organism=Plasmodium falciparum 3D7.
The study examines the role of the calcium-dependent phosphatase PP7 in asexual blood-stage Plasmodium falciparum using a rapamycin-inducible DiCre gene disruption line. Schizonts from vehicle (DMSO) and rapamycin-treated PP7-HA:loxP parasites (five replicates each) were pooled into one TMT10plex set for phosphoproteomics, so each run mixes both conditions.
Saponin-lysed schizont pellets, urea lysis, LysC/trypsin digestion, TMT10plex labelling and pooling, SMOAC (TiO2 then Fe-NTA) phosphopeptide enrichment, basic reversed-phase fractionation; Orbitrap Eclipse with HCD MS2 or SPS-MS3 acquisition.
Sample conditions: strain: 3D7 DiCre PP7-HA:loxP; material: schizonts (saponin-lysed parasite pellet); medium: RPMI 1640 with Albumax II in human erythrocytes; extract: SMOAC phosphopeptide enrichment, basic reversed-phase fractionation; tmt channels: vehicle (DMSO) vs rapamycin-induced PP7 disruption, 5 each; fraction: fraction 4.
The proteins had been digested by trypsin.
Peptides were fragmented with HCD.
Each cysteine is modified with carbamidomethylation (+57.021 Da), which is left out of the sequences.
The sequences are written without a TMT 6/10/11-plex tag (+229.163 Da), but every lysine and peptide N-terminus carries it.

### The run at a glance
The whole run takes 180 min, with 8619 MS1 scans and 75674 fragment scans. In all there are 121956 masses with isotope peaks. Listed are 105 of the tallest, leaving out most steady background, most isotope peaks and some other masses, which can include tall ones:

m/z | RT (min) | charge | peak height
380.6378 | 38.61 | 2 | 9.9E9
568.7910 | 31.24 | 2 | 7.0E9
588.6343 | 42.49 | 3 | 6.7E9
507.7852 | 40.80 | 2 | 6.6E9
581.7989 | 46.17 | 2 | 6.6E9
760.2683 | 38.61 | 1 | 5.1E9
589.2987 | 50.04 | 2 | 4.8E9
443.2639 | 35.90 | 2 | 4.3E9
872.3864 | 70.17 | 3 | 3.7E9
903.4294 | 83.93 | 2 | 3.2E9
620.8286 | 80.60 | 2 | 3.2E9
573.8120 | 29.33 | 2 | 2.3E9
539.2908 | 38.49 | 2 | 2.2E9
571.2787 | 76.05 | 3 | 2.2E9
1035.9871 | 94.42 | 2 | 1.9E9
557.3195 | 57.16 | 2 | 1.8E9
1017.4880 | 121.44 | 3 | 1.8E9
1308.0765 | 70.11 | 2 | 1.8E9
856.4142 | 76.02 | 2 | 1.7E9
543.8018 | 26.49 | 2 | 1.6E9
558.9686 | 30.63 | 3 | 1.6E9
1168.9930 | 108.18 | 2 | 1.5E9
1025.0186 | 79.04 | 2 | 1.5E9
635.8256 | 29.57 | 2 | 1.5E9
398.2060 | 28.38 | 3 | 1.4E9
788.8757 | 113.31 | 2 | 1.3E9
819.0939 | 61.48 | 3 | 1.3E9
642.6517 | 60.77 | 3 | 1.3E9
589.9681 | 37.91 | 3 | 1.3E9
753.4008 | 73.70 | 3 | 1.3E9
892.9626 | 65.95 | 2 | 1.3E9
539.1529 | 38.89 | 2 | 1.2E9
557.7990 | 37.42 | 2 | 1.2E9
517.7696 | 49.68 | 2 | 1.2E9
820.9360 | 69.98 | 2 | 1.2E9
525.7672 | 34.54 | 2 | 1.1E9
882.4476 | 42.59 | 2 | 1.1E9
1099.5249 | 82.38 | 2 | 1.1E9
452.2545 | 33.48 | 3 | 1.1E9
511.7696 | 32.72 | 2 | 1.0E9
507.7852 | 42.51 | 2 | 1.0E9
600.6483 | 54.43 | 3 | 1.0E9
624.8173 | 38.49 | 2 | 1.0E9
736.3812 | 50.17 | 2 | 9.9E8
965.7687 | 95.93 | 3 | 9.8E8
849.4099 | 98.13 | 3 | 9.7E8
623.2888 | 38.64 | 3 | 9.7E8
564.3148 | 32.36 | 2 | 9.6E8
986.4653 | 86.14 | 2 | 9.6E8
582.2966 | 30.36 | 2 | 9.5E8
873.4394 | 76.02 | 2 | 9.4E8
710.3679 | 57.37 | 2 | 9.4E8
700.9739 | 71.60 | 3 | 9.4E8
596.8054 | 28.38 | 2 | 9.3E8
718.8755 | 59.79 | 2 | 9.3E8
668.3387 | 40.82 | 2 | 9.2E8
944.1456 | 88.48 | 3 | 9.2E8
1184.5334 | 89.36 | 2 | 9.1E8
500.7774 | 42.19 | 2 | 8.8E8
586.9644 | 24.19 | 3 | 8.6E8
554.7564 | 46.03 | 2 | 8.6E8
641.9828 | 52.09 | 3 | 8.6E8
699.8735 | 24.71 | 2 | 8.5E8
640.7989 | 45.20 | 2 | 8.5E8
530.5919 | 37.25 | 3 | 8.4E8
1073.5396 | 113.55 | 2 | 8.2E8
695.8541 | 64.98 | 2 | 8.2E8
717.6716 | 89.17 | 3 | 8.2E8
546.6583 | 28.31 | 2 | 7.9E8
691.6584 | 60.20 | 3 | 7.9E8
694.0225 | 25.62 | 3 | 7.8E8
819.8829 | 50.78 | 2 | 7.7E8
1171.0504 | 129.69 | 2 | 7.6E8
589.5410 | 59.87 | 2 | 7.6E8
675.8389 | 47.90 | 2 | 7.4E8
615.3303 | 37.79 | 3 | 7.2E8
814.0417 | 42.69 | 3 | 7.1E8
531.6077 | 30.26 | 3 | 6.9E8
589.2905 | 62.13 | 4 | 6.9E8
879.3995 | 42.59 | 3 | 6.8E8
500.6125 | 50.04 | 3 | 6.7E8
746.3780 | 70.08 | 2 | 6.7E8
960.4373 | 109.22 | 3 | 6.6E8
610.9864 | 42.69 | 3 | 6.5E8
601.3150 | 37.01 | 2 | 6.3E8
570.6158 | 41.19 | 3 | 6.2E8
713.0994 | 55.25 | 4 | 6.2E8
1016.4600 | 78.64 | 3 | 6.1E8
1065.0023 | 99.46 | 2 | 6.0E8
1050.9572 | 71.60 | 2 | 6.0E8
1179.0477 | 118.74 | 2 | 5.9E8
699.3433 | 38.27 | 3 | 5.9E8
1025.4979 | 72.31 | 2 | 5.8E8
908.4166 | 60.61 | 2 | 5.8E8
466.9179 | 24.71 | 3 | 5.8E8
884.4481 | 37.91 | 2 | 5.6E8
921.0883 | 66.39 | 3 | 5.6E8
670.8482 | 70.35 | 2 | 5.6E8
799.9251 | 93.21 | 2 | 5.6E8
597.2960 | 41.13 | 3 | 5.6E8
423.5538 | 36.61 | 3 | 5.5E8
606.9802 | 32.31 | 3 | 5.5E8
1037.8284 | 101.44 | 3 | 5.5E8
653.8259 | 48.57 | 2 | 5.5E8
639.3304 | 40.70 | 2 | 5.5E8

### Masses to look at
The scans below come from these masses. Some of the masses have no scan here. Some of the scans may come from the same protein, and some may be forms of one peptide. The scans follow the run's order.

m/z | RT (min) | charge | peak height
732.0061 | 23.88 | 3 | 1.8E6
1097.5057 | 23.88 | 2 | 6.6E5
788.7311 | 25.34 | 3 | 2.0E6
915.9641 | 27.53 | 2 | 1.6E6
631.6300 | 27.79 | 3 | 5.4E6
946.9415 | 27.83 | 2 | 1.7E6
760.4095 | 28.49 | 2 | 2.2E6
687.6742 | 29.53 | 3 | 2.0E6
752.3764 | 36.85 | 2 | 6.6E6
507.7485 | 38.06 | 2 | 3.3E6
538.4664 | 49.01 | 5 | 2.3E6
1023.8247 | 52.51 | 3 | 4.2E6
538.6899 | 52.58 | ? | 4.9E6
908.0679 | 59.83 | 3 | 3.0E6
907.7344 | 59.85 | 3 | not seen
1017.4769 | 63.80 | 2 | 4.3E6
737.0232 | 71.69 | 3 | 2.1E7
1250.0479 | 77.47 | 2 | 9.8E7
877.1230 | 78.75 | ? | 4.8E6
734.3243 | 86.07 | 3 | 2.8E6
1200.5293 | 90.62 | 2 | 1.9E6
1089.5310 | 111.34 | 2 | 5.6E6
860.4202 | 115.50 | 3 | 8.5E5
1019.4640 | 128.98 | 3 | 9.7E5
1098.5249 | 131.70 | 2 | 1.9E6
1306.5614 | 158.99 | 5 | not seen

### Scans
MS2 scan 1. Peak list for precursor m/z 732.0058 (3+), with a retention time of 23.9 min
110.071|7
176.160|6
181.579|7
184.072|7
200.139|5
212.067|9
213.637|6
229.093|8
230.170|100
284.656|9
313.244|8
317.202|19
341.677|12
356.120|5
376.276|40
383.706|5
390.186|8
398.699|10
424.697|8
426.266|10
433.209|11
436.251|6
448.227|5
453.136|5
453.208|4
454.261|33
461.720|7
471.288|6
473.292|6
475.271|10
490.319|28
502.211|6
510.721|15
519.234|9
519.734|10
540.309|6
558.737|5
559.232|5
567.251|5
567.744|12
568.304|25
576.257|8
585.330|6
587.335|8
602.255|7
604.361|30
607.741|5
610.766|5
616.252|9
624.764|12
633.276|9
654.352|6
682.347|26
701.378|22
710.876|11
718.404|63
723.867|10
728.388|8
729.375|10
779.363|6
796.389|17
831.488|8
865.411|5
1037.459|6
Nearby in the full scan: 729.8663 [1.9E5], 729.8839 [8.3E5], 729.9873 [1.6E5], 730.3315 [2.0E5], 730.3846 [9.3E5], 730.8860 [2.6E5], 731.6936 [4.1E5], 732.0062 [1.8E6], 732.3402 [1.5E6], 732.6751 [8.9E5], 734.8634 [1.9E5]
Fragment annotation:
- y1, 376.276
- y2, 490.319
- y3, 604.361
- y4, 718.404
- y5, 831.488
- b1, 317.202
- b2, 454.261
- b3, 568.304
- b3^2+, 284.656
- b4, 682.347
- b4^2+, 341.677
- b5, 796.389
- b5^2+, 398.699
- y2-NH3, 473.292
- y3-NH3, 587.335
- y4-NH3, 701.378
- b2-H2O, 436.251
- b5-NH3, 779.363
- b5-NH3^2+, 390.186
- b6-H3PO4, 865.411
- b6-H3PO4^2+, 433.209
- b7-H3PO4^2+, 461.720
- b8-H3PO4, 1037.459
- b8-H3PO4^2+, 519.234
- b9-H3PO4^2+, 576.257
- b10-H3PO4^2+, 633.276
- a2, 426.266
- a3, 540.309
- a4, 654.352
- internal NN, 229.093
- H immonium, 110.071
- intact tag, 230.170
- b8-H3PO4^2+ isotope, 519.734
Likeliest peptide: SHNNNS(+79.97)GDNNINNNK (prob. 99%)
From: WD repeat-containing protein, putative (PF3D7_1138800, Q8IHX6)

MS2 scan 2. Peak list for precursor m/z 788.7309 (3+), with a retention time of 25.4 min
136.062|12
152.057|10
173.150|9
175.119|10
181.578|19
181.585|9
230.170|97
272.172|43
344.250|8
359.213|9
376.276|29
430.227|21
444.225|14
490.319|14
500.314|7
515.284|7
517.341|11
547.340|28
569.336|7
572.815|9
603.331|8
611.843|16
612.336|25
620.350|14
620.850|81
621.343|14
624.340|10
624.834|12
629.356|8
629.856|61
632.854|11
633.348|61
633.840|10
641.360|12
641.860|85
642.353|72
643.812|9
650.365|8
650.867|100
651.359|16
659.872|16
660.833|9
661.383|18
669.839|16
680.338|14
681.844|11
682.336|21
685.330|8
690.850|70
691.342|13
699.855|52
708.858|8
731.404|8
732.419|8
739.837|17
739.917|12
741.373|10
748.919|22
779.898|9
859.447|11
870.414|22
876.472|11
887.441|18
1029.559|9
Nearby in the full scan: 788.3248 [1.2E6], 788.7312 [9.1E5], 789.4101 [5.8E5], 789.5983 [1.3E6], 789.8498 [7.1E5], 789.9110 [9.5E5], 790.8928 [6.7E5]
Fragment annotation:
- y1, 376.276
- y2, 490.319
- y3, 547.340
- y4, 661.383
- y5, 732.419
- y7, 876.472
- y13^2+, 690.850
- b1, 359.213
- b3, 629.356
- b5, 887.441
- b5^2+, 444.225
- b10^2+, 643.812
- y7-NH3, 859.447
- y7-NH3^2+, 430.227
- y13-H2O^2+, 681.844
- y13-NH3^2+, 682.336
- b3-NH3, 612.336
- b4-NH3, 741.373
- b5-NH3, 870.414
- b11-H2O^2+, 685.330
- intact tag, 230.170
Likeliest peptide: ENREEPGTSGTTSGANGNK (prob. 99%)
From: Uncharacterized protein (PF3D7_0730800.1, Q8IBF3)

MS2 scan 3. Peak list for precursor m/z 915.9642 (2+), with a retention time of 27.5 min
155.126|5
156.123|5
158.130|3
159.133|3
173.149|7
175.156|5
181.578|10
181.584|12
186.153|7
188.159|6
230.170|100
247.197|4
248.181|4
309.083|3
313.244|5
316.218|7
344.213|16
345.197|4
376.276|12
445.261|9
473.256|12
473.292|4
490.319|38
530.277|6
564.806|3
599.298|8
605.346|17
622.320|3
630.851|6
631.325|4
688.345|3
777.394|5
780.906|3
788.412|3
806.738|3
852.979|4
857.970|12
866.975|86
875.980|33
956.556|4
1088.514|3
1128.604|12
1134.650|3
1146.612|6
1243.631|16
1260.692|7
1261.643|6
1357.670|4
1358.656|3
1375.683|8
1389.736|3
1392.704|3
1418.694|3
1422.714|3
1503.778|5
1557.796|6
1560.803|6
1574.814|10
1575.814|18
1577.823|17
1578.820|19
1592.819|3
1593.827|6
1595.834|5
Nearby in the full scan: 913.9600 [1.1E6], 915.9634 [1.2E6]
Fragment annotation:
- y1, 376.276
- y2, 490.319
- y3, 605.346
- y5, 777.394
- y6, 1134.650
- b1, 344.213
- b2, 473.256
- b3, 530.277
- y2-NH3, 473.292
- y8-H3PO4, 1260.692
- y8-H3PO4^2+, 630.851
- y9-H3PO4, 1389.736
- b4-H3PO4, 599.298
- b5-H3PO4, 956.556
- b7-H3PO4, 1128.604
- b7-H3PO4^2+, 564.806
- b8-H3PO4, 1243.631
- b8-H3PO4^2+, 622.320
- b9-H3PO4, 1357.670
- a1, 316.218
- a2, 445.261
- p-H3PO4^2+, 866.975
- intact tag, 230.170
Likeliest peptide: NEGS(+79.97)KGDDNK (prob. 99%)
From: AAA family ATPase, putative (PF3D7_0803500, Q8IAN5)

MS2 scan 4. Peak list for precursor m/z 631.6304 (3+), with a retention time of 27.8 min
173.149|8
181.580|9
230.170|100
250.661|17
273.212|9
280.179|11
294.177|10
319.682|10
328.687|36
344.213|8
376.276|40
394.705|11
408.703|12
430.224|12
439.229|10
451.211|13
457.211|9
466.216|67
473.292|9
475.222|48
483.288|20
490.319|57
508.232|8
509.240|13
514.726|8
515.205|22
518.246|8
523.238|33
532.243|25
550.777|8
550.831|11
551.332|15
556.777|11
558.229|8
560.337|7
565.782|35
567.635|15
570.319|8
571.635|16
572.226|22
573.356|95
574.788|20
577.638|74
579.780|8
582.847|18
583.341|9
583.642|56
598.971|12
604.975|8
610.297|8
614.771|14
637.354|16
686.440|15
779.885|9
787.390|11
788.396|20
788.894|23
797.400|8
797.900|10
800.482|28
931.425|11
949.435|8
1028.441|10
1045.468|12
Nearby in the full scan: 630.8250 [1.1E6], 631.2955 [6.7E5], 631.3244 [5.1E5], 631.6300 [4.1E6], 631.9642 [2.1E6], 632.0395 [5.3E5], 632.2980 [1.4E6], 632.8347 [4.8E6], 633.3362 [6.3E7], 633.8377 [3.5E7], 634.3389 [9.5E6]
Fragment annotation:
- y1, 376.276
- y2, 490.319
- y3, 637.354
- b1, 344.213
- b2^2+, 250.661
- b3^2+, 294.177
- b6^2+, 515.205
- b7^2+, 572.226
- y2-NH3, 473.292
- y3-CH4SO, 573.356
- y4-CH4SO, 686.440
- y5-CH4SO, 800.482
- b2-NH3, 483.288
- b3-NH3, 570.319
- b4-H3PO4^2+, 328.687
- b5-H3PO4^2+, 408.703
- b6-H3PO4, 931.425
- b6-H3PO4^2+, 466.216
- b7-H3PO4, 1045.468
- b7-H3PO4^2+, 523.238
- b8-H3PO4^2+, 579.780
- p-H3PO4^3+, 598.971
- p-CH4SO^3+, 610.297
- intact tag, 230.170
Likeliest peptide: NRSS(+79.97)CDNIM(+15.99)NK (prob. 98%)
From: Kinesin-13, putative (PF3D7_1245100, Q8I4Y0)

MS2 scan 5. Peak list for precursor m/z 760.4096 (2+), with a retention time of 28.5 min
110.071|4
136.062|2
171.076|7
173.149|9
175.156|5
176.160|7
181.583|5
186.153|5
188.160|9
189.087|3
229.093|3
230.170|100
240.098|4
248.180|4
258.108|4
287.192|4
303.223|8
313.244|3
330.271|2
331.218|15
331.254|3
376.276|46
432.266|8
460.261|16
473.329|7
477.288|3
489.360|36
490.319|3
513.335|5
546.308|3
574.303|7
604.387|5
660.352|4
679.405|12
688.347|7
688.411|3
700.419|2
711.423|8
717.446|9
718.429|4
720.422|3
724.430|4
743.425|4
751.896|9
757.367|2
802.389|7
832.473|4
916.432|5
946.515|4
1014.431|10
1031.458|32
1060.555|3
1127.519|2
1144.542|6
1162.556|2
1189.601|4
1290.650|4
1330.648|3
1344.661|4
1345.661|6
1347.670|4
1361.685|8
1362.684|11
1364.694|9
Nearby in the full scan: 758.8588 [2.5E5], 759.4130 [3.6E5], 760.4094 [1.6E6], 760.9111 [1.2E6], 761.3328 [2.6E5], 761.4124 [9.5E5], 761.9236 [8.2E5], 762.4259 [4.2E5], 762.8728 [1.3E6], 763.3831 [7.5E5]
Fragment annotation:
- y1, 376.276
- y2, 489.360
- y3, 604.387
- y4, 718.429
- y5, 832.473
- y6, 946.515
- y7, 1060.555
- y8, 1189.601
- b1, 331.218
- b2, 460.261
- b3, 574.303
- b4, 688.347
- b5, 802.389
- b6, 916.432
- b7, 1031.458
- b8, 1144.542
- y4-H2O, 700.419
- b7-NH3, 1014.431
- b8-NH3, 1127.519
- a1, 303.223
- a2, 432.266
- a3, 546.308
- a4, 660.352
- p-NH3^2+, 751.896
- internal NN, 229.093
- intact tag, 230.170
Likeliest peptide: TENNNNDIK (prob. 99%)
From: WD repeat-containing protein, putative (PF3D7_1138800, Q8IHX6)

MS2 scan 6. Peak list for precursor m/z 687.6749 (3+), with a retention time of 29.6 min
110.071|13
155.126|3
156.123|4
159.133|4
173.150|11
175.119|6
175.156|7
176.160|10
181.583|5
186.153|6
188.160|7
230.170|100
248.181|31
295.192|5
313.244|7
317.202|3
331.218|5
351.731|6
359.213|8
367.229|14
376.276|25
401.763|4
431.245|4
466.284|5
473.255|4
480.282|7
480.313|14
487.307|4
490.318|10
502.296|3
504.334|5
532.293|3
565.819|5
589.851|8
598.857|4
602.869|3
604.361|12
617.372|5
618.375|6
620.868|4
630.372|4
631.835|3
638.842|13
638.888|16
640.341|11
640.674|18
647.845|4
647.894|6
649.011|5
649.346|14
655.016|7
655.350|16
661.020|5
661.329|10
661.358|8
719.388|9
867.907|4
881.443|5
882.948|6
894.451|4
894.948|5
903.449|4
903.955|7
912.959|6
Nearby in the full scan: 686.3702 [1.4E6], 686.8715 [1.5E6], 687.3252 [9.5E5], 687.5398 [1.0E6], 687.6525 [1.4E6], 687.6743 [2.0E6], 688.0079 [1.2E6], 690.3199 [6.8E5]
Fragment annotation:
- y1, 376.276
- y2, 490.318
- y3, 604.361
- y4, 719.388
- b1, 359.213
- b2, 473.255
- b4^2+, 480.282
- a1, 331.218
- p-H3PO4^3+, 655.016
- intact tag, 230.170
- p-H3PO4^3+ isotope, 655.350
Likeliest peptide: ENKETS(+79.97)DDNNK (prob. 75%); else ENKET(+79.97)SDDNNK (prob. 20%)
From: Uncharacterized protein (PF3D7_0730800.1, Q8IBF3)

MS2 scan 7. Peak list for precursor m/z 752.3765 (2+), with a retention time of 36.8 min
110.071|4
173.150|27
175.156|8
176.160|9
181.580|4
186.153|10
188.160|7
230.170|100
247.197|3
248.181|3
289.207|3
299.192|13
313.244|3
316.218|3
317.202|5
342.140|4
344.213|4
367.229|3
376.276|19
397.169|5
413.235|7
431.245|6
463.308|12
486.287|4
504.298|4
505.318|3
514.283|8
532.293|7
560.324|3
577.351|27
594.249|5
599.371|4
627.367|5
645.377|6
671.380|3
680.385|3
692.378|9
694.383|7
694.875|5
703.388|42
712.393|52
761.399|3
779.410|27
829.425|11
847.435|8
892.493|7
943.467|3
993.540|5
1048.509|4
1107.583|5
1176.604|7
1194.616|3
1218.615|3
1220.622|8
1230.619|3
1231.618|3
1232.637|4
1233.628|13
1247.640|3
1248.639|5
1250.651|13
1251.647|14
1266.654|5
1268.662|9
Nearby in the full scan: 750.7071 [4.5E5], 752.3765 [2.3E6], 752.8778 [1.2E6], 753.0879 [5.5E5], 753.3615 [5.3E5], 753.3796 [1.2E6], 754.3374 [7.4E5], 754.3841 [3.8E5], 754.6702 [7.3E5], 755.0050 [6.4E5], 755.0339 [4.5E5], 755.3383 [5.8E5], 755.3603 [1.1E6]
Fragment annotation:
- y1, 376.276
- y2, 463.308
- y3, 577.351
- y4, 692.378
- y5, 779.410
- y6, 892.493
- y7, 993.540
- y8, 1107.583
- b1, 397.169
- y3-NH3, 560.324
- y5-H2O, 761.399
- b2-H3PO4, 413.235
- b3-H3PO4, 514.283
- b3-H2O, 594.249
- b4-H3PO4, 627.367
- b6-H3PO4, 829.425
- b7-H3PO4, 943.467
- p-H3PO4^2+, 703.388
- intact tag, 230.170
Likeliest peptide: S(+79.97)NTISDNSK (prob. 99%)
From: WD repeat-containing protein, putative (PF3D7_1138800, Q8IHX6)

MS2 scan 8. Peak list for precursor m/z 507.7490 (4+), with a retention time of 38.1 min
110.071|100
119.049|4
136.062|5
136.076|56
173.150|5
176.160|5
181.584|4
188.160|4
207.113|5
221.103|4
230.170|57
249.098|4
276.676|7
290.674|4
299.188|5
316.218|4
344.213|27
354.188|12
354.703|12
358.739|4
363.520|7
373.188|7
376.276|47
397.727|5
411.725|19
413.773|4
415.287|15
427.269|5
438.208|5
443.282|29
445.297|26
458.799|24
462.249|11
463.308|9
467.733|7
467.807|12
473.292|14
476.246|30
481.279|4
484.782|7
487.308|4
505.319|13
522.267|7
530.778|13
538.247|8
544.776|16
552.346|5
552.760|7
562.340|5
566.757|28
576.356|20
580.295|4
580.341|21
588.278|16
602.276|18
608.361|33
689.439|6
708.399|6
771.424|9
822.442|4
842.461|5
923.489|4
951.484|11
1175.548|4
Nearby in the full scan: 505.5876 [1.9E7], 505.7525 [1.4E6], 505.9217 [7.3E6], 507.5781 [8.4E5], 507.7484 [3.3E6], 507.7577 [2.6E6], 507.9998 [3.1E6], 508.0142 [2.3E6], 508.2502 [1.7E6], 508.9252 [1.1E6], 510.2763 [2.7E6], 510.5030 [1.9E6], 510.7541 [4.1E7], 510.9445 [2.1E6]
Fragment annotation:
- y1, 376.276
- b1, 344.213
- b2, 443.282
- b3, 580.341
- b3^2+, 290.674
- b4, 708.399
- b4^2+, 354.703
- b5, 822.442
- b5^2+, 411.725
- b6, 951.484
- b6^2+, 476.246
- b7^2+, 544.776
- b7^3+, 363.520
- b8^2+, 580.295
- y2-H3PO4, 445.297
- y3-H3PO4, 608.361
- y4-H3PO4, 771.424
- y5-H3PO4, 842.461
- b6-NH3^2+, 467.733
- a1, 316.218
- a2, 415.287
- a3, 552.346
- a6, 923.489
- H immonium, 110.071
- Y immonium, 136.076
- intact tag, 230.170
Likeliest peptide: NVHQNEHAYYS(+79.97)K (prob. 99%)
From: AAA family ATPase, putative (PF3D7_0803500, Q8IAN5)

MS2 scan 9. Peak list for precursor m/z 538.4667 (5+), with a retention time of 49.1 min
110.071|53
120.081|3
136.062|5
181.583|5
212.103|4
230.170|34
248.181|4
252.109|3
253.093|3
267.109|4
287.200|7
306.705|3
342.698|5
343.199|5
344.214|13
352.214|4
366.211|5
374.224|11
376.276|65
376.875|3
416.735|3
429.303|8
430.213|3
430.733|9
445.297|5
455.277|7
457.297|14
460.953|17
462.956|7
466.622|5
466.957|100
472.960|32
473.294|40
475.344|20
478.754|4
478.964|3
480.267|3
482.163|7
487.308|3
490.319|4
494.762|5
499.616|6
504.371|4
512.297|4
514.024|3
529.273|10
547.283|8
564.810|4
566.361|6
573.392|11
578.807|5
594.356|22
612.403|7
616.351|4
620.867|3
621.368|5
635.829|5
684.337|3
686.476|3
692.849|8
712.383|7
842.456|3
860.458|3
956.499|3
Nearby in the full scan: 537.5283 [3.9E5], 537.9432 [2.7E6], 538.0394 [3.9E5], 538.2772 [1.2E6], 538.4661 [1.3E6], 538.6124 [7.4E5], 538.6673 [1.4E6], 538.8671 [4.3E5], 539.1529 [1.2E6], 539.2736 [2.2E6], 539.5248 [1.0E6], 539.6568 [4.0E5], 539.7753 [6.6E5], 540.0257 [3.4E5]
Fragment annotation:
- y1, 376.276
- y2, 475.344
- y3, 612.403
- y3^2+, 306.705
- y5, 842.456
- y6, 956.499
- y6^2+, 478.754
- y7^2+, 547.283
- b1, 344.214
- b2, 457.297
- b3, 594.356
- b4^2+, 366.211
- b5, 860.458
- b5^2+, 430.733
- b6^2+, 494.762
- b7-H3PO4^2+, 529.273
- b8-H3PO4^2+, 578.807
- b9-H3PO4^2+, 635.829
- b10-H3PO4^2+, 692.849
- a2, 429.303
- a3, 566.361
- internal HN, 252.109
- internal DH, 253.093
- internal HE, 267.109
- internal HNDD, 482.163
- H immonium, 110.071
- intact tag, 230.170
Likeliest peptide: NIHHEQS(+79.97)VNNLHNDDHVK (prob. 99%)
From: AAA family ATPase, putative (PF3D7_0803500, Q8IAN5)

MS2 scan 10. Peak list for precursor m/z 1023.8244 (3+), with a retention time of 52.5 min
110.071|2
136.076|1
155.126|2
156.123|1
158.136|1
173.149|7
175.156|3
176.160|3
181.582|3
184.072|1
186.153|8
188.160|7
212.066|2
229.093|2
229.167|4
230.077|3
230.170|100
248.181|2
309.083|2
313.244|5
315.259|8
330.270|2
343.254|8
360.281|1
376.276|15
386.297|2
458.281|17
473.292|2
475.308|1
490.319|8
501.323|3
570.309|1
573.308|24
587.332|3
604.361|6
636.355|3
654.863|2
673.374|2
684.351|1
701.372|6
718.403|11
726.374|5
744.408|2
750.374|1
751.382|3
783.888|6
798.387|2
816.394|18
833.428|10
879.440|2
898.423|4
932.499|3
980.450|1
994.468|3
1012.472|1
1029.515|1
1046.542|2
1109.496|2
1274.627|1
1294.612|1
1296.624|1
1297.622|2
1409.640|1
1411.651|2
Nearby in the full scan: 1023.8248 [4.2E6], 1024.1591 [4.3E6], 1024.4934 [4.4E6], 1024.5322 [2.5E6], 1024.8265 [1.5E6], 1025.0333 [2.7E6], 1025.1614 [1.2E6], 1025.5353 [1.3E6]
Fragment annotation:
- y1, 376.276
- y2, 490.319
- y3, 604.361
- y4, 718.403
- y5, 833.428
- y6, 932.499
- y7, 1046.542
- y9, 1274.627
- b1, 343.254
- b2, 458.281
- b3, 573.308
- b4, 701.372
- b5, 816.394
- b6^2+, 587.332
- b8^2+, 726.374
- b9^2+, 783.888
- b11^2+, 898.423
- b13^2+, 1012.472
- y2-NH3, 473.292
- y7-NH3, 1029.515
- b5-H2O, 798.387
- a1, 315.259
- a4, 673.374
- internal NN, 229.093
- internal DN, 230.077
- internal DKY, 636.355
- internal DKYD, 751.382
- Y immonium, 136.076
- intact tag, 230.170
Likeliest peptide: LDDQDKYDDNDNNNVDNNNK (prob. 99%)
From: Kinesin-13, putative (PF3D7_1245100, Q8I4Y0)

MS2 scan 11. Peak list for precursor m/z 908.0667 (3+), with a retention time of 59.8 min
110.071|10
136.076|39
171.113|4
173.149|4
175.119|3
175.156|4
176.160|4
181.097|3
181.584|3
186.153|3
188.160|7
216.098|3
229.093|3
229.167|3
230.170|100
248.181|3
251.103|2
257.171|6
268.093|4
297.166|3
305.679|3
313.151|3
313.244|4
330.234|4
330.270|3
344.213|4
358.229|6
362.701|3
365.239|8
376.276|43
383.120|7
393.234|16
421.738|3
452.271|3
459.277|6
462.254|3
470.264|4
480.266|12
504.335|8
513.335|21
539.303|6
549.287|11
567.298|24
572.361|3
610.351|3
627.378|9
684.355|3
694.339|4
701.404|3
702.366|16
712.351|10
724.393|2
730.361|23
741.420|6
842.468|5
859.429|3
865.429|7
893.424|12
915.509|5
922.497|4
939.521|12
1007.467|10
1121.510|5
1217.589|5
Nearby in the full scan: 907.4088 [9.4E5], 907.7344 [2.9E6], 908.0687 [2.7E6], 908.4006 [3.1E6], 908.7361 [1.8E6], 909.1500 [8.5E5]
Fragment annotation:
- y1, 376.276
- y2, 513.335
- y2^2+, 257.171
- y3, 627.378
- y4, 741.420
- y5, 842.468
- y5^2+, 421.738
- y6, 939.521
- y6^2+, 470.264
- b1, 393.234
- b2, 480.266
- b3, 567.298
- b4, 730.361
- b5, 893.424
- b6, 1007.467
- b7, 1121.510
- y3-NH3, 610.351
- y3-NH3^2+, 305.679
- y4-NH3, 724.393
- y4-NH3^2+, 362.701
- y6-NH3, 922.497
- b2-H2O, 462.254
- b3-H2O, 549.287
- b4-H2O, 712.351
- a1, 365.239
- a2, 452.271
- a3, 539.303
- a4, 702.366
- a5, 865.429
- internal NT, 216.098
- internal NN, 229.093
- internal SY, 251.103
- internal PTN, 313.151
- H immonium, 110.071
- Y immonium, 136.076
- intact tag, 230.170
Likeliest peptide: YSSYYNNTS(+79.97)DDYPTNNHK isolated at M+1 (prob. 45%); else YSSYYNNTSDDY(+79.97)PTNNHK isolated at M+1 (prob. 30%); else YSSYYNNT(+79.97)SDDYPTNNHK isolated at M+1 (prob. 20%)
From: AAA family ATPase, putative (PF3D7_0803500, Q8IAN5)

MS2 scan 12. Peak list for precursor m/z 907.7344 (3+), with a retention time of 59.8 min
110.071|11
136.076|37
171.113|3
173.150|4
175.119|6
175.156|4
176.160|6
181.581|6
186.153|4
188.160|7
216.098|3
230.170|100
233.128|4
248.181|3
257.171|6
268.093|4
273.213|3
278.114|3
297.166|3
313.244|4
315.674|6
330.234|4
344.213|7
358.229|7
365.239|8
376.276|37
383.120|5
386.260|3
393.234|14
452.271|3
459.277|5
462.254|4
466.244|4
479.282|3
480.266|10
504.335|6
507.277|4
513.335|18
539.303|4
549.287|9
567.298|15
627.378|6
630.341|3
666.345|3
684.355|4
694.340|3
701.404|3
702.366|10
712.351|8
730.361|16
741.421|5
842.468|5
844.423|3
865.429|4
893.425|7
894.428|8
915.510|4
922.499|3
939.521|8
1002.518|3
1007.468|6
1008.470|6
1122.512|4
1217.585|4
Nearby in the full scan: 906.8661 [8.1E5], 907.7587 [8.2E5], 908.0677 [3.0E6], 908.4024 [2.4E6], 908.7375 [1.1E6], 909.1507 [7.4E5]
Fragment annotation:
- y1, 376.276
- y2, 513.335
- y2^2+, 257.171
- y3, 627.378
- y4, 741.421
- y5, 842.468
- y6, 939.521
- b1, 393.234
- b2, 480.266
- b3, 567.298
- b4, 730.361
- b5, 893.425
- b6, 1007.468
- y6-NH3, 922.499
- b2-H2O, 462.254
- b3-H2O, 549.287
- b4-H2O, 712.351
- a1, 365.239
- a2, 452.271
- a3, 539.303
- a4, 702.366
- a5, 865.429
- internal NT, 216.098
- internal YN, 278.114
- H immonium, 110.071
- Y immonium, 136.076
- intact tag, 230.170
- b5 isotope, 894.428
- b6 isotope, 1008.470
Likeliest peptide: YSSYYNNTSDDY(+79.97)PTNNHK (prob. 45%); else YSSYYNNTS(+79.97)DDYPTNNHK (prob. 30%); else YSSYYNNT(+79.97)SDDYPTNNHK (prob. 20%)
From: AAA family ATPase, putative (PF3D7_0803500, Q8IAN5)

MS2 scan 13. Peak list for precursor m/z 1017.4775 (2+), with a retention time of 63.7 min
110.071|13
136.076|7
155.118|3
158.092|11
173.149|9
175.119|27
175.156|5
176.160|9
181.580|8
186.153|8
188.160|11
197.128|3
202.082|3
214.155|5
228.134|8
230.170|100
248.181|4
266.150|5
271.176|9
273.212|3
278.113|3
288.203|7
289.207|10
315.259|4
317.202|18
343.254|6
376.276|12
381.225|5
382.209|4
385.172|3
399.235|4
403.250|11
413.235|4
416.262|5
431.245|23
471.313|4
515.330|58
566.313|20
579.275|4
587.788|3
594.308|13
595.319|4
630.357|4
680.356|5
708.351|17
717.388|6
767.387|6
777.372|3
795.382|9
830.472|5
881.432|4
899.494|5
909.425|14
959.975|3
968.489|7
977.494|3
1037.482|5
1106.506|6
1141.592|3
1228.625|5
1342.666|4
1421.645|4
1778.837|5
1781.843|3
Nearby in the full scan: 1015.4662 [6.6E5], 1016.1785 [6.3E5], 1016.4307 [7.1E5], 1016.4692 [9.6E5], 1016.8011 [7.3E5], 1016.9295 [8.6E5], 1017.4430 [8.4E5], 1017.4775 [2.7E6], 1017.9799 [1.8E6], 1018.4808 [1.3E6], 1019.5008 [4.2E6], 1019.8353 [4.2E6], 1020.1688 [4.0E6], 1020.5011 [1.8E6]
Fragment annotation:
- y1, 175.119
- y2, 288.203
- y3, 416.262
- y4, 515.330
- y5, 630.357
- y6, 717.388
- y7, 830.472
- b1, 317.202
- b2, 431.245
- b3, 594.308
- b4, 708.351
- b5, 795.382
- b6, 909.425
- b7, 1037.482
- y1-NH3, 158.092
- y2-NH3, 271.176
- y3-NH3, 399.235
- y8-H3PO4, 899.494
- y10-H3PO4, 1141.592
- y11-H3PO4, 1228.625
- y12-H3PO4, 1342.666
- b2-H2O, 413.235
- b5-H2O, 777.372
- b8-H3PO4, 1106.506
- b11-H3PO4, 1421.645
- a1, 289.207
- a2, 403.250
- a3, 566.313
- a4, 680.356
- a5, 767.387
- a6, 881.432
- p-H3PO4^2+, 968.489
- internal NS, 202.082
- internal VQ, 228.134
- internal NY, 278.113
- Y immonium, 136.076
- intact tag, 230.170
Likeliest peptide: SNYNSNQS(+79.97)ISDVQIR (prob. 99%)
From: Kinesin-13, putative (PF3D7_1245100, Q8I4Y0)

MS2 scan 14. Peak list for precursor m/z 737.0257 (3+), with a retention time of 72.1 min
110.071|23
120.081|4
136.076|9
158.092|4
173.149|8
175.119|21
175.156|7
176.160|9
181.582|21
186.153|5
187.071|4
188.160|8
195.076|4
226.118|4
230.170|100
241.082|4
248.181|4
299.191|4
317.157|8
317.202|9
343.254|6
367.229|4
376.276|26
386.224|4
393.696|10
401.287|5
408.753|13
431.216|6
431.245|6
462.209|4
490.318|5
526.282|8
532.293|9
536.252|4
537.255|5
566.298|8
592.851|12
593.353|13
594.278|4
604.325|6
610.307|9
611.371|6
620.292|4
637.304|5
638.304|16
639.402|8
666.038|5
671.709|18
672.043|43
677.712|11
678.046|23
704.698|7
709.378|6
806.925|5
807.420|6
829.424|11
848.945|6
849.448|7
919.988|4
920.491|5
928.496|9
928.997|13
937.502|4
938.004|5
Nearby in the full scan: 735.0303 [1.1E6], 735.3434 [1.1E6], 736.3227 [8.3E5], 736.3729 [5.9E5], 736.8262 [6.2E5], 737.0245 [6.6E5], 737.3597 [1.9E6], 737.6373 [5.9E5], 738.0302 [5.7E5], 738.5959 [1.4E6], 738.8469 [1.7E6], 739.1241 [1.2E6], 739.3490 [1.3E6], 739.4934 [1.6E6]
Fragment annotation:
- y1, 175.119
- y3, 401.287
- b1, 317.202
- b2, 431.245
- b3, 532.293
- y1-NH3, 158.092
- y8-H3PO4^2+, 592.851
- b6-H3PO4, 829.424
- intact tag, 230.170
- y8-H3PO4^2+ isotope, 593.353
Likeliest peptide: SNTIS(+79.97)DNS(+79.97)KNEILR (prob. 85%)
From: WD repeat-containing protein, putative (PF3D7_1138800, Q8IHX6)

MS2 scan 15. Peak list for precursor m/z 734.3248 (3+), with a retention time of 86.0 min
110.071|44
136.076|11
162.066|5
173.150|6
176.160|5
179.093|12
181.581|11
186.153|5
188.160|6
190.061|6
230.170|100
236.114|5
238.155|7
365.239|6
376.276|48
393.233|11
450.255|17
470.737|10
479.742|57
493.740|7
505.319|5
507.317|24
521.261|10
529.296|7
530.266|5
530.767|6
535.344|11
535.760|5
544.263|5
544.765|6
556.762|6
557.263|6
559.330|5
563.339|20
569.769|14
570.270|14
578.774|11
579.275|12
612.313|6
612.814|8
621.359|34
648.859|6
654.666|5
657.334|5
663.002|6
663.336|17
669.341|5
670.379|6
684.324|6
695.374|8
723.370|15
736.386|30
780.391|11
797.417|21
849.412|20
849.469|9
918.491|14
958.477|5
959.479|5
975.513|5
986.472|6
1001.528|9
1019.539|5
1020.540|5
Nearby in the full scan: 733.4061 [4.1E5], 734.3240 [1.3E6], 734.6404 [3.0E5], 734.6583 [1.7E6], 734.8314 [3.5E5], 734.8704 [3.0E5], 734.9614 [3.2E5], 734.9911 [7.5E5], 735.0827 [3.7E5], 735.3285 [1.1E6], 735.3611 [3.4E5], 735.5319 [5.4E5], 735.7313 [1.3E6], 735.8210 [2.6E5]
Fragment annotation:
- y1, 376.276
- y2, 507.317
- y3, 621.359
- y4, 736.386
- y5, 849.469
- b1, 393.233
- b2, 450.255
- b3, 563.339
- b4, 723.370
- b5, 780.391
- y6-H3PO4, 918.491
- y7-H3PO4, 1019.539
- b6-H3PO4, 849.412
- b7-H3PO4, 986.472
- b7-H3PO4^2+, 493.740
- b8-H3PO4^2+, 544.263
- a1, 365.239
- a3, 535.344
- a4, 695.374
- H immonium, 110.071
- Y immonium, 136.076
- intact tag, 230.170
- b8-H3PO4^2+ isotope, 544.765
- y7-H3PO4 isotope, 1020.540
Likeliest peptide: YGLCGS(+79.97)HTS(+79.97)IDNMK (prob. 98%)
From: Kinesin-13, putative (PF3D7_1245100, Q8I4Y0)

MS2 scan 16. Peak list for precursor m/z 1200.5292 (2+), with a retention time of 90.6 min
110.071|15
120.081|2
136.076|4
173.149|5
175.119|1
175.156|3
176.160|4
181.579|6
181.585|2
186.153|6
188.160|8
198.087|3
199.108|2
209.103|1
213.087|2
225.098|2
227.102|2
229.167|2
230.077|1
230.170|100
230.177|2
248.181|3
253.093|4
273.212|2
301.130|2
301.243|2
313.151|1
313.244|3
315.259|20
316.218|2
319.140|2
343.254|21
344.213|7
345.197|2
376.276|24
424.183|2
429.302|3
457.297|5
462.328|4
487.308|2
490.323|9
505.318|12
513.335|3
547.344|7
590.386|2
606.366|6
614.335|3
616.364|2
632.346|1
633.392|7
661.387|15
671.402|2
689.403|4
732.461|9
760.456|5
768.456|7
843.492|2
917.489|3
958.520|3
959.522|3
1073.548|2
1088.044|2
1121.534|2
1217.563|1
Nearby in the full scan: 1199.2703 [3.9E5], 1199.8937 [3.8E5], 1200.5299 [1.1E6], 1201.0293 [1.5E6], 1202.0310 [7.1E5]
Fragment annotation:
- y1, 376.276
- y2, 505.318
- y3, 606.366
- b1, 343.254
- b2, 490.323
- b3, 547.344
- b4, 661.387
- b5, 760.456
- y2-H2O, 487.308
- y4-CH4SO, 689.403
- y6-CH4SO, 917.489
- b6-CH4SO, 843.492
- b7-CH4SO, 958.520
- b8-CH4SO, 1073.548
- a1, 315.259
- a2, 462.328
- a4, 633.392
- a5, 732.461
- internal FGN, 319.140
- F immonium, 120.081
- intact tag, 230.170
- b7-CH4SO isotope, 959.522
Likeliest peptide: IFGNVM(+15.99)DDS(+79.97)DNNM(+15.99)TEK (prob. 98%)
From: WD repeat-containing protein, putative (PF3D7_1138800, Q8IHX6)

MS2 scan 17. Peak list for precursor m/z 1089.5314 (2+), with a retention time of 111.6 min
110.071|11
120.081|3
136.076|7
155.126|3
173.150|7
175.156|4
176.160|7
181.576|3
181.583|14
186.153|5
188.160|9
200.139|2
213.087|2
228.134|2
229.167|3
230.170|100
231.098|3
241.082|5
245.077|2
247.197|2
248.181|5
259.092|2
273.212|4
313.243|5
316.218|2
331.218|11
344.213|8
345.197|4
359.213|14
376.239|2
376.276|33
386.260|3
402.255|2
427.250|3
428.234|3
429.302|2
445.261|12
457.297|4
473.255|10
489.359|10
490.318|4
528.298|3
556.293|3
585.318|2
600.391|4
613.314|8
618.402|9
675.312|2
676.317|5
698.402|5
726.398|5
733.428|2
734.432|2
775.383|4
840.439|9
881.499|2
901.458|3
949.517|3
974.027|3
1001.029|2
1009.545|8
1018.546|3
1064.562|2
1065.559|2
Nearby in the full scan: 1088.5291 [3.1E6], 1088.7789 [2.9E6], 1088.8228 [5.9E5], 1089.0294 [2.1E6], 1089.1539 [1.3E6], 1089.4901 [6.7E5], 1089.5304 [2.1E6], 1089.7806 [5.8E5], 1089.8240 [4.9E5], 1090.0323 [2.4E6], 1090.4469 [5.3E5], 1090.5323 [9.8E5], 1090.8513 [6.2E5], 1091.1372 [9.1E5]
Fragment annotation:
- y1, 376.276
- y2, 489.359
- y3, 618.402
- y4, 733.428
- b1, 359.213
- b2, 473.255
- y3-H2O, 600.391
- y6-H3PO4, 949.517
- b3-CH4SO, 556.293
- b4-CH4SO, 613.314
- b5-CH4SO, 726.398
- b6-CH4SO, 840.439
- a1, 331.218
- a2, 445.261
- F immonium, 120.081
- intact tag, 230.170
Likeliest peptide: ENM(+15.99)GININS(+79.97)FDELK (prob. 99%)
From: WD repeat-containing protein, putative (PF3D7_1138800, Q8IHX6)

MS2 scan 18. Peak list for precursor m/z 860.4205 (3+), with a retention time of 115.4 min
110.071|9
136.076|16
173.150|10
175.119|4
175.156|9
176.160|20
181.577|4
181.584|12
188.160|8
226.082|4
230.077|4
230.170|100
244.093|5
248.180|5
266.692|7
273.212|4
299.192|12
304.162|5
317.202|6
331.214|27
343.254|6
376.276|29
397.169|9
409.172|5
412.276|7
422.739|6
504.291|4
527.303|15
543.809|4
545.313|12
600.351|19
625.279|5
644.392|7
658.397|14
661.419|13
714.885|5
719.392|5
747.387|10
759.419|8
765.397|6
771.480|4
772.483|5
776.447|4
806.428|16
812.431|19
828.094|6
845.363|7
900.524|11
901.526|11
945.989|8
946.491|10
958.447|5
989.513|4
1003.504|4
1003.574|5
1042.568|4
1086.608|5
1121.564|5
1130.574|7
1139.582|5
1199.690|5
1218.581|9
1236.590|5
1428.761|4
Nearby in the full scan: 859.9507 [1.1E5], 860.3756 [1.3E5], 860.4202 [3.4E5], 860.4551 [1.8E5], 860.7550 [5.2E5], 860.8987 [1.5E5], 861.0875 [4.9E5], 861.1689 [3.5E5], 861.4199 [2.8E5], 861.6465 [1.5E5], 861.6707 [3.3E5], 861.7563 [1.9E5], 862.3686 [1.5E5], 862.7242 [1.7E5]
Fragment annotation:
- y1, 376.276
- y2^2+, 266.692
- y3, 661.419
- y3^2+, 331.214
- y4, 776.447
- y6, 1003.574
- b1, 397.169
- b3, 625.279
- b5, 845.363
- b6, 958.447
- y3-NH3, 644.392
- y4-NH3, 759.419
- y7-CH4SO, 1086.608
- y8-CH4SO, 1199.690
- y10-CH4SO, 1428.761
- b2-H3PO4, 412.276
- b3-H3PO4, 527.303
- b5-H3PO4, 747.387
- b7-H3PO4, 989.513
- b9-H3PO4, 1218.581
- Y immonium, 136.076
- intact tag, 230.170
Likeliest peptide: S(+79.97)IDGYLENDLM(+15.99)NIDERK (prob. 99%)
From: WD repeat-containing protein, putative (PF3D7_1138800, Q8IHX6)

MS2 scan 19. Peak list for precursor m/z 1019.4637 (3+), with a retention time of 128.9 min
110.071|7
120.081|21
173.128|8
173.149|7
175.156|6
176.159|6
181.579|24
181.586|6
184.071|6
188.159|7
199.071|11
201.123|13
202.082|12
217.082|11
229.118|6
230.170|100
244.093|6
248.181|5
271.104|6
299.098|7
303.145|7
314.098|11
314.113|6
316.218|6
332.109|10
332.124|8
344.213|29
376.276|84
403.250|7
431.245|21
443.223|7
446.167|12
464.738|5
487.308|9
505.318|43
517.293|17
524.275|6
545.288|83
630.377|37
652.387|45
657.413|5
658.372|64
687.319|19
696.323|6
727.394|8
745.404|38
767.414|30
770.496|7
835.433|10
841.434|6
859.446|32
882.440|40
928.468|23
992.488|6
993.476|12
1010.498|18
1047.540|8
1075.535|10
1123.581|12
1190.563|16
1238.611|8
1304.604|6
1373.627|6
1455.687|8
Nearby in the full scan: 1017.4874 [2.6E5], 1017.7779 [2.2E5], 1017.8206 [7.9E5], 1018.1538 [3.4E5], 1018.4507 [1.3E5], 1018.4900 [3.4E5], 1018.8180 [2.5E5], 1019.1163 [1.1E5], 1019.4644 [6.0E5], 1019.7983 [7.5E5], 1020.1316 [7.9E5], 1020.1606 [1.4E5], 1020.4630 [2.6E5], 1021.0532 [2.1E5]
Fragment annotation:
- y1, 376.276
- y2, 505.318
- y3, 652.387
- y4, 767.414
- y5, 882.440
- y6, 1010.498
- y7, 1123.581
- y8, 1238.611
- b1, 344.213
- b2, 431.245
- b3, 545.288
- b4, 658.372
- b5, 745.404
- b6, 859.446
- y2-H2O, 487.308
- y6-H2O, 992.488
- y6-NH3, 993.476
- b5-H2O, 727.394
- b6-H2O, 841.434
- b7-H3PO4, 928.468
- b8-H3PO4, 1075.535
- b9-H3PO4, 1190.563
- b10-H3PO4, 1304.604
- a1, 316.218
- a2, 403.250
- a3, 517.293
- a4, 630.377
- internal IS-CO, 173.128
- internal SN-H2O, 184.071
- internal DT-H2O, 199.071
- internal IS, 201.123
- internal SN, 202.082
- internal DT, 217.082
- internal LD, 229.118
- internal QD, 244.093
- internal DTD-H2O, 314.098
- internal DTD, 332.109
- F immonium, 120.081
- intact tag, 230.170
Likeliest peptide: NSNISNS(+79.97)FDNSLDTDLQDDFEK (prob. 99%)
From: WD repeat-containing protein, putative (PF3D7_1138800, Q8IHX6)

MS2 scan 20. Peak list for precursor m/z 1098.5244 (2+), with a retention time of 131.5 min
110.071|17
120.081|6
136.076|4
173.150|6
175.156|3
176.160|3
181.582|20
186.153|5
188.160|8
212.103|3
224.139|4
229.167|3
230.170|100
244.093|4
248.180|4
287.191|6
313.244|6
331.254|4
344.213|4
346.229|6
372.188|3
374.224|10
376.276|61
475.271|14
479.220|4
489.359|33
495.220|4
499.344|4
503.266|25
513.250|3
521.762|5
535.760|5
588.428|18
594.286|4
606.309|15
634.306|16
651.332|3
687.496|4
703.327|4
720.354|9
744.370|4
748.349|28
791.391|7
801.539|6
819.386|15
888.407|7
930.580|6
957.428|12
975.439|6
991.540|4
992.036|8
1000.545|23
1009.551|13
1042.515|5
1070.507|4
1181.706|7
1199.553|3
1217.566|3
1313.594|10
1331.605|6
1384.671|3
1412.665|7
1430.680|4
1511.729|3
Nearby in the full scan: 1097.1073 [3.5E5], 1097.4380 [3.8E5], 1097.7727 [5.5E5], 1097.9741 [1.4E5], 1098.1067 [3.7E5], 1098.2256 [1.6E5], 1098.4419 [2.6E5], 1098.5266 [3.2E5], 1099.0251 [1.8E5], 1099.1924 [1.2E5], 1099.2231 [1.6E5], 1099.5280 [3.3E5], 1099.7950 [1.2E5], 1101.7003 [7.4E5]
Fragment annotation:
- y1, 376.276
- y2, 489.359
- y3, 588.428
- y4, 687.496
- y5, 801.539
- y6, 930.580
- b1, 287.191
- b2, 374.224
- b3, 503.266
- b4, 634.306
- b5, 748.349
- b6, 819.386
- y10-H2O, 1430.680
- b7-H3PO4, 888.407
- a2, 346.229
- a3, 475.271
- a4, 606.309
- a5, 720.354
- a6, 791.391
- intact tag, 230.170
Likeliest peptide: GSEMNAS(+79.97)S(+79.97)IENVVIK (prob. 99%)
From: Kinesin-13, putative (PF3D7_1245100, Q8I4Y0)

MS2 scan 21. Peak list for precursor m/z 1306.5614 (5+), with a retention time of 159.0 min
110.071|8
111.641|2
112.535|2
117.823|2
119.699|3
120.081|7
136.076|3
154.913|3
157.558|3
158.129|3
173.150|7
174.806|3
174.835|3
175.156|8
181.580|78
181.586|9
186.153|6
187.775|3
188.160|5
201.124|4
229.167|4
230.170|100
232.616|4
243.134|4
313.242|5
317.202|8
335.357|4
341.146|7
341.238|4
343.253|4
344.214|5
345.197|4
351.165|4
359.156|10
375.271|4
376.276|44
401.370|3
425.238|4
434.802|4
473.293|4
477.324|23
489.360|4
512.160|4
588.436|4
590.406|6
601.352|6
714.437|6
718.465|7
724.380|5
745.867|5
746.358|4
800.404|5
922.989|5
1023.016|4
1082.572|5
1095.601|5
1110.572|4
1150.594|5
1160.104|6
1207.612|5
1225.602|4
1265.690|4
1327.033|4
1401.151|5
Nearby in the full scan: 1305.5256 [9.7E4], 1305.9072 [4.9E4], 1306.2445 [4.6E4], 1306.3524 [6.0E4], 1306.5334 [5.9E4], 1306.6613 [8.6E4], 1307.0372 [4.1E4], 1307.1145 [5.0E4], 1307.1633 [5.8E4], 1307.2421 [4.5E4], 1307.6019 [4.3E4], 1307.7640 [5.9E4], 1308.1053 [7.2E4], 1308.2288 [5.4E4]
Fragment annotation: none made
Likeliest peptide: unassigned

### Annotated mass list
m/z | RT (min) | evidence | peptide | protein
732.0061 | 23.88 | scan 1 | SHNNNS(+79.97)GDNNINNNK | WD repeat-containing protein, putative (Q8IHX6)
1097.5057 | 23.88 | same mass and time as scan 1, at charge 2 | SHNNNS(+79.97)GDNNINNNK | WD repeat-containing protein, putative (Q8IHX6)
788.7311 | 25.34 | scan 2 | ENREEPGTSGTTSGANGNK | Uncharacterized protein (Q8IBF3)
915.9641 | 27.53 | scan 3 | NEGS(+79.97)KGDDNK | AAA family ATPase, putative (Q8IAN5)
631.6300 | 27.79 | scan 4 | NRSS(+79.97)CDNIM(+15.99)NK | Kinesin-13, putative (Q8I4Y0)
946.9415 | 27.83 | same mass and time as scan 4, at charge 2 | NRSS(+79.97)CDNIM(+15.99)NK | Kinesin-13, putative (Q8I4Y0)
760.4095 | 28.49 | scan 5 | TENNNNDIK | WD repeat-containing protein, putative (Q8IHX6)
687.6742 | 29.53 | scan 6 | ENKETS(+79.97)DDNNK (site uncertain) | Uncharacterized protein (Q8IBF3)
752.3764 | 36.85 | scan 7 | S(+79.97)NTISDNSK | WD repeat-containing protein, putative (Q8IHX6)
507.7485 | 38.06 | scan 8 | NVHQNEHAYYS(+79.97)K | AAA family ATPase, putative (Q8IAN5)
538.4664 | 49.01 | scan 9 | NIHHEQS(+79.97)VNNLHNDDHVK | AAA family ATPase, putative (Q8IAN5)
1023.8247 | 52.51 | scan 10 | LDDQDKYDDNDNNNVDNNNK | Kinesin-13, putative (Q8I4Y0)
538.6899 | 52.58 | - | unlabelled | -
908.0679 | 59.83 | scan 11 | YSSYYNNTS(+79.97)DDYPTNNHK isolated at M+1 (site uncertain) | AAA family ATPase, putative (Q8IAN5)
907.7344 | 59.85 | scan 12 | YSSYYNNTSDDY(+79.97)PTNNHK (site uncertain) | AAA family ATPase, putative (Q8IAN5)
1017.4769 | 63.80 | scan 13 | SNYNSNQS(+79.97)ISDVQIR | Kinesin-13, putative (Q8I4Y0)
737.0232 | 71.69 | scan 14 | SNTIS(+79.97)DNS(+79.97)KNEILR | WD repeat-containing protein, putative (Q8IHX6)
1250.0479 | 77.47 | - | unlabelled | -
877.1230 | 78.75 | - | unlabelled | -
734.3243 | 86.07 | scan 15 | YGLCGS(+79.97)HTS(+79.97)IDNMK | Kinesin-13, putative (Q8I4Y0)
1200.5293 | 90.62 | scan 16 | IFGNVM(+15.99)DDS(+79.97)DNNM(+15.99)TEK | WD repeat-containing protein, putative (Q8IHX6)
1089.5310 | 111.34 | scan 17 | ENM(+15.99)GININS(+79.97)FDELK | WD repeat-containing protein, putative (Q8IHX6)
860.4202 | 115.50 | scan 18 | S(+79.97)IDGYLENDLM(+15.99)NIDERK | WD repeat-containing protein, putative (Q8IHX6)
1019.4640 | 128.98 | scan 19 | NSNISNS(+79.97)FDNSLDTDLQDDFEK | WD repeat-containing protein, putative (Q8IHX6)
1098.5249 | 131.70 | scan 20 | GSEMNAS(+79.97)S(+79.97)IENVVIK | Kinesin-13, putative (Q8I4Y0)
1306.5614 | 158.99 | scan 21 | unlabelled | -

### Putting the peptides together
- Scans 1, 5, 7, 14, 16, 17, 18 and 19: 8 peptides of WD repeat-containing protein, putative (PF3D7_1138800, Q8IHX6). These scans cover residues 666-680, 922-943, 1081-1089, 1122-1135, 1206-1221, 1779-1792 and 1800-1816 of its 1920 residues.
- Scans 2 and 6: 2 peptides of Uncharacterized protein (PF3D7_0730800.1, Q8IBF3). These scans cover residues 51-69 and 269-279 of its 293 residues.
- Scans 3, 8, 9, 11 and 12: 4 peptides of AAA family ATPase, putative (PF3D7_0803500, Q8IAN5). These scans cover residues 199-210, 229-246, 287-296 and 864-881 of its 1467 residues.
- Scans 4, 10, 13, 15 and 20: 5 peptides of Kinesin-13, putative (PF3D7_1245100, Q8I4Y0). These scans cover residues 397-411, 602-612, 734-748, 922-935 and 1057-1076 of its 1326 residues.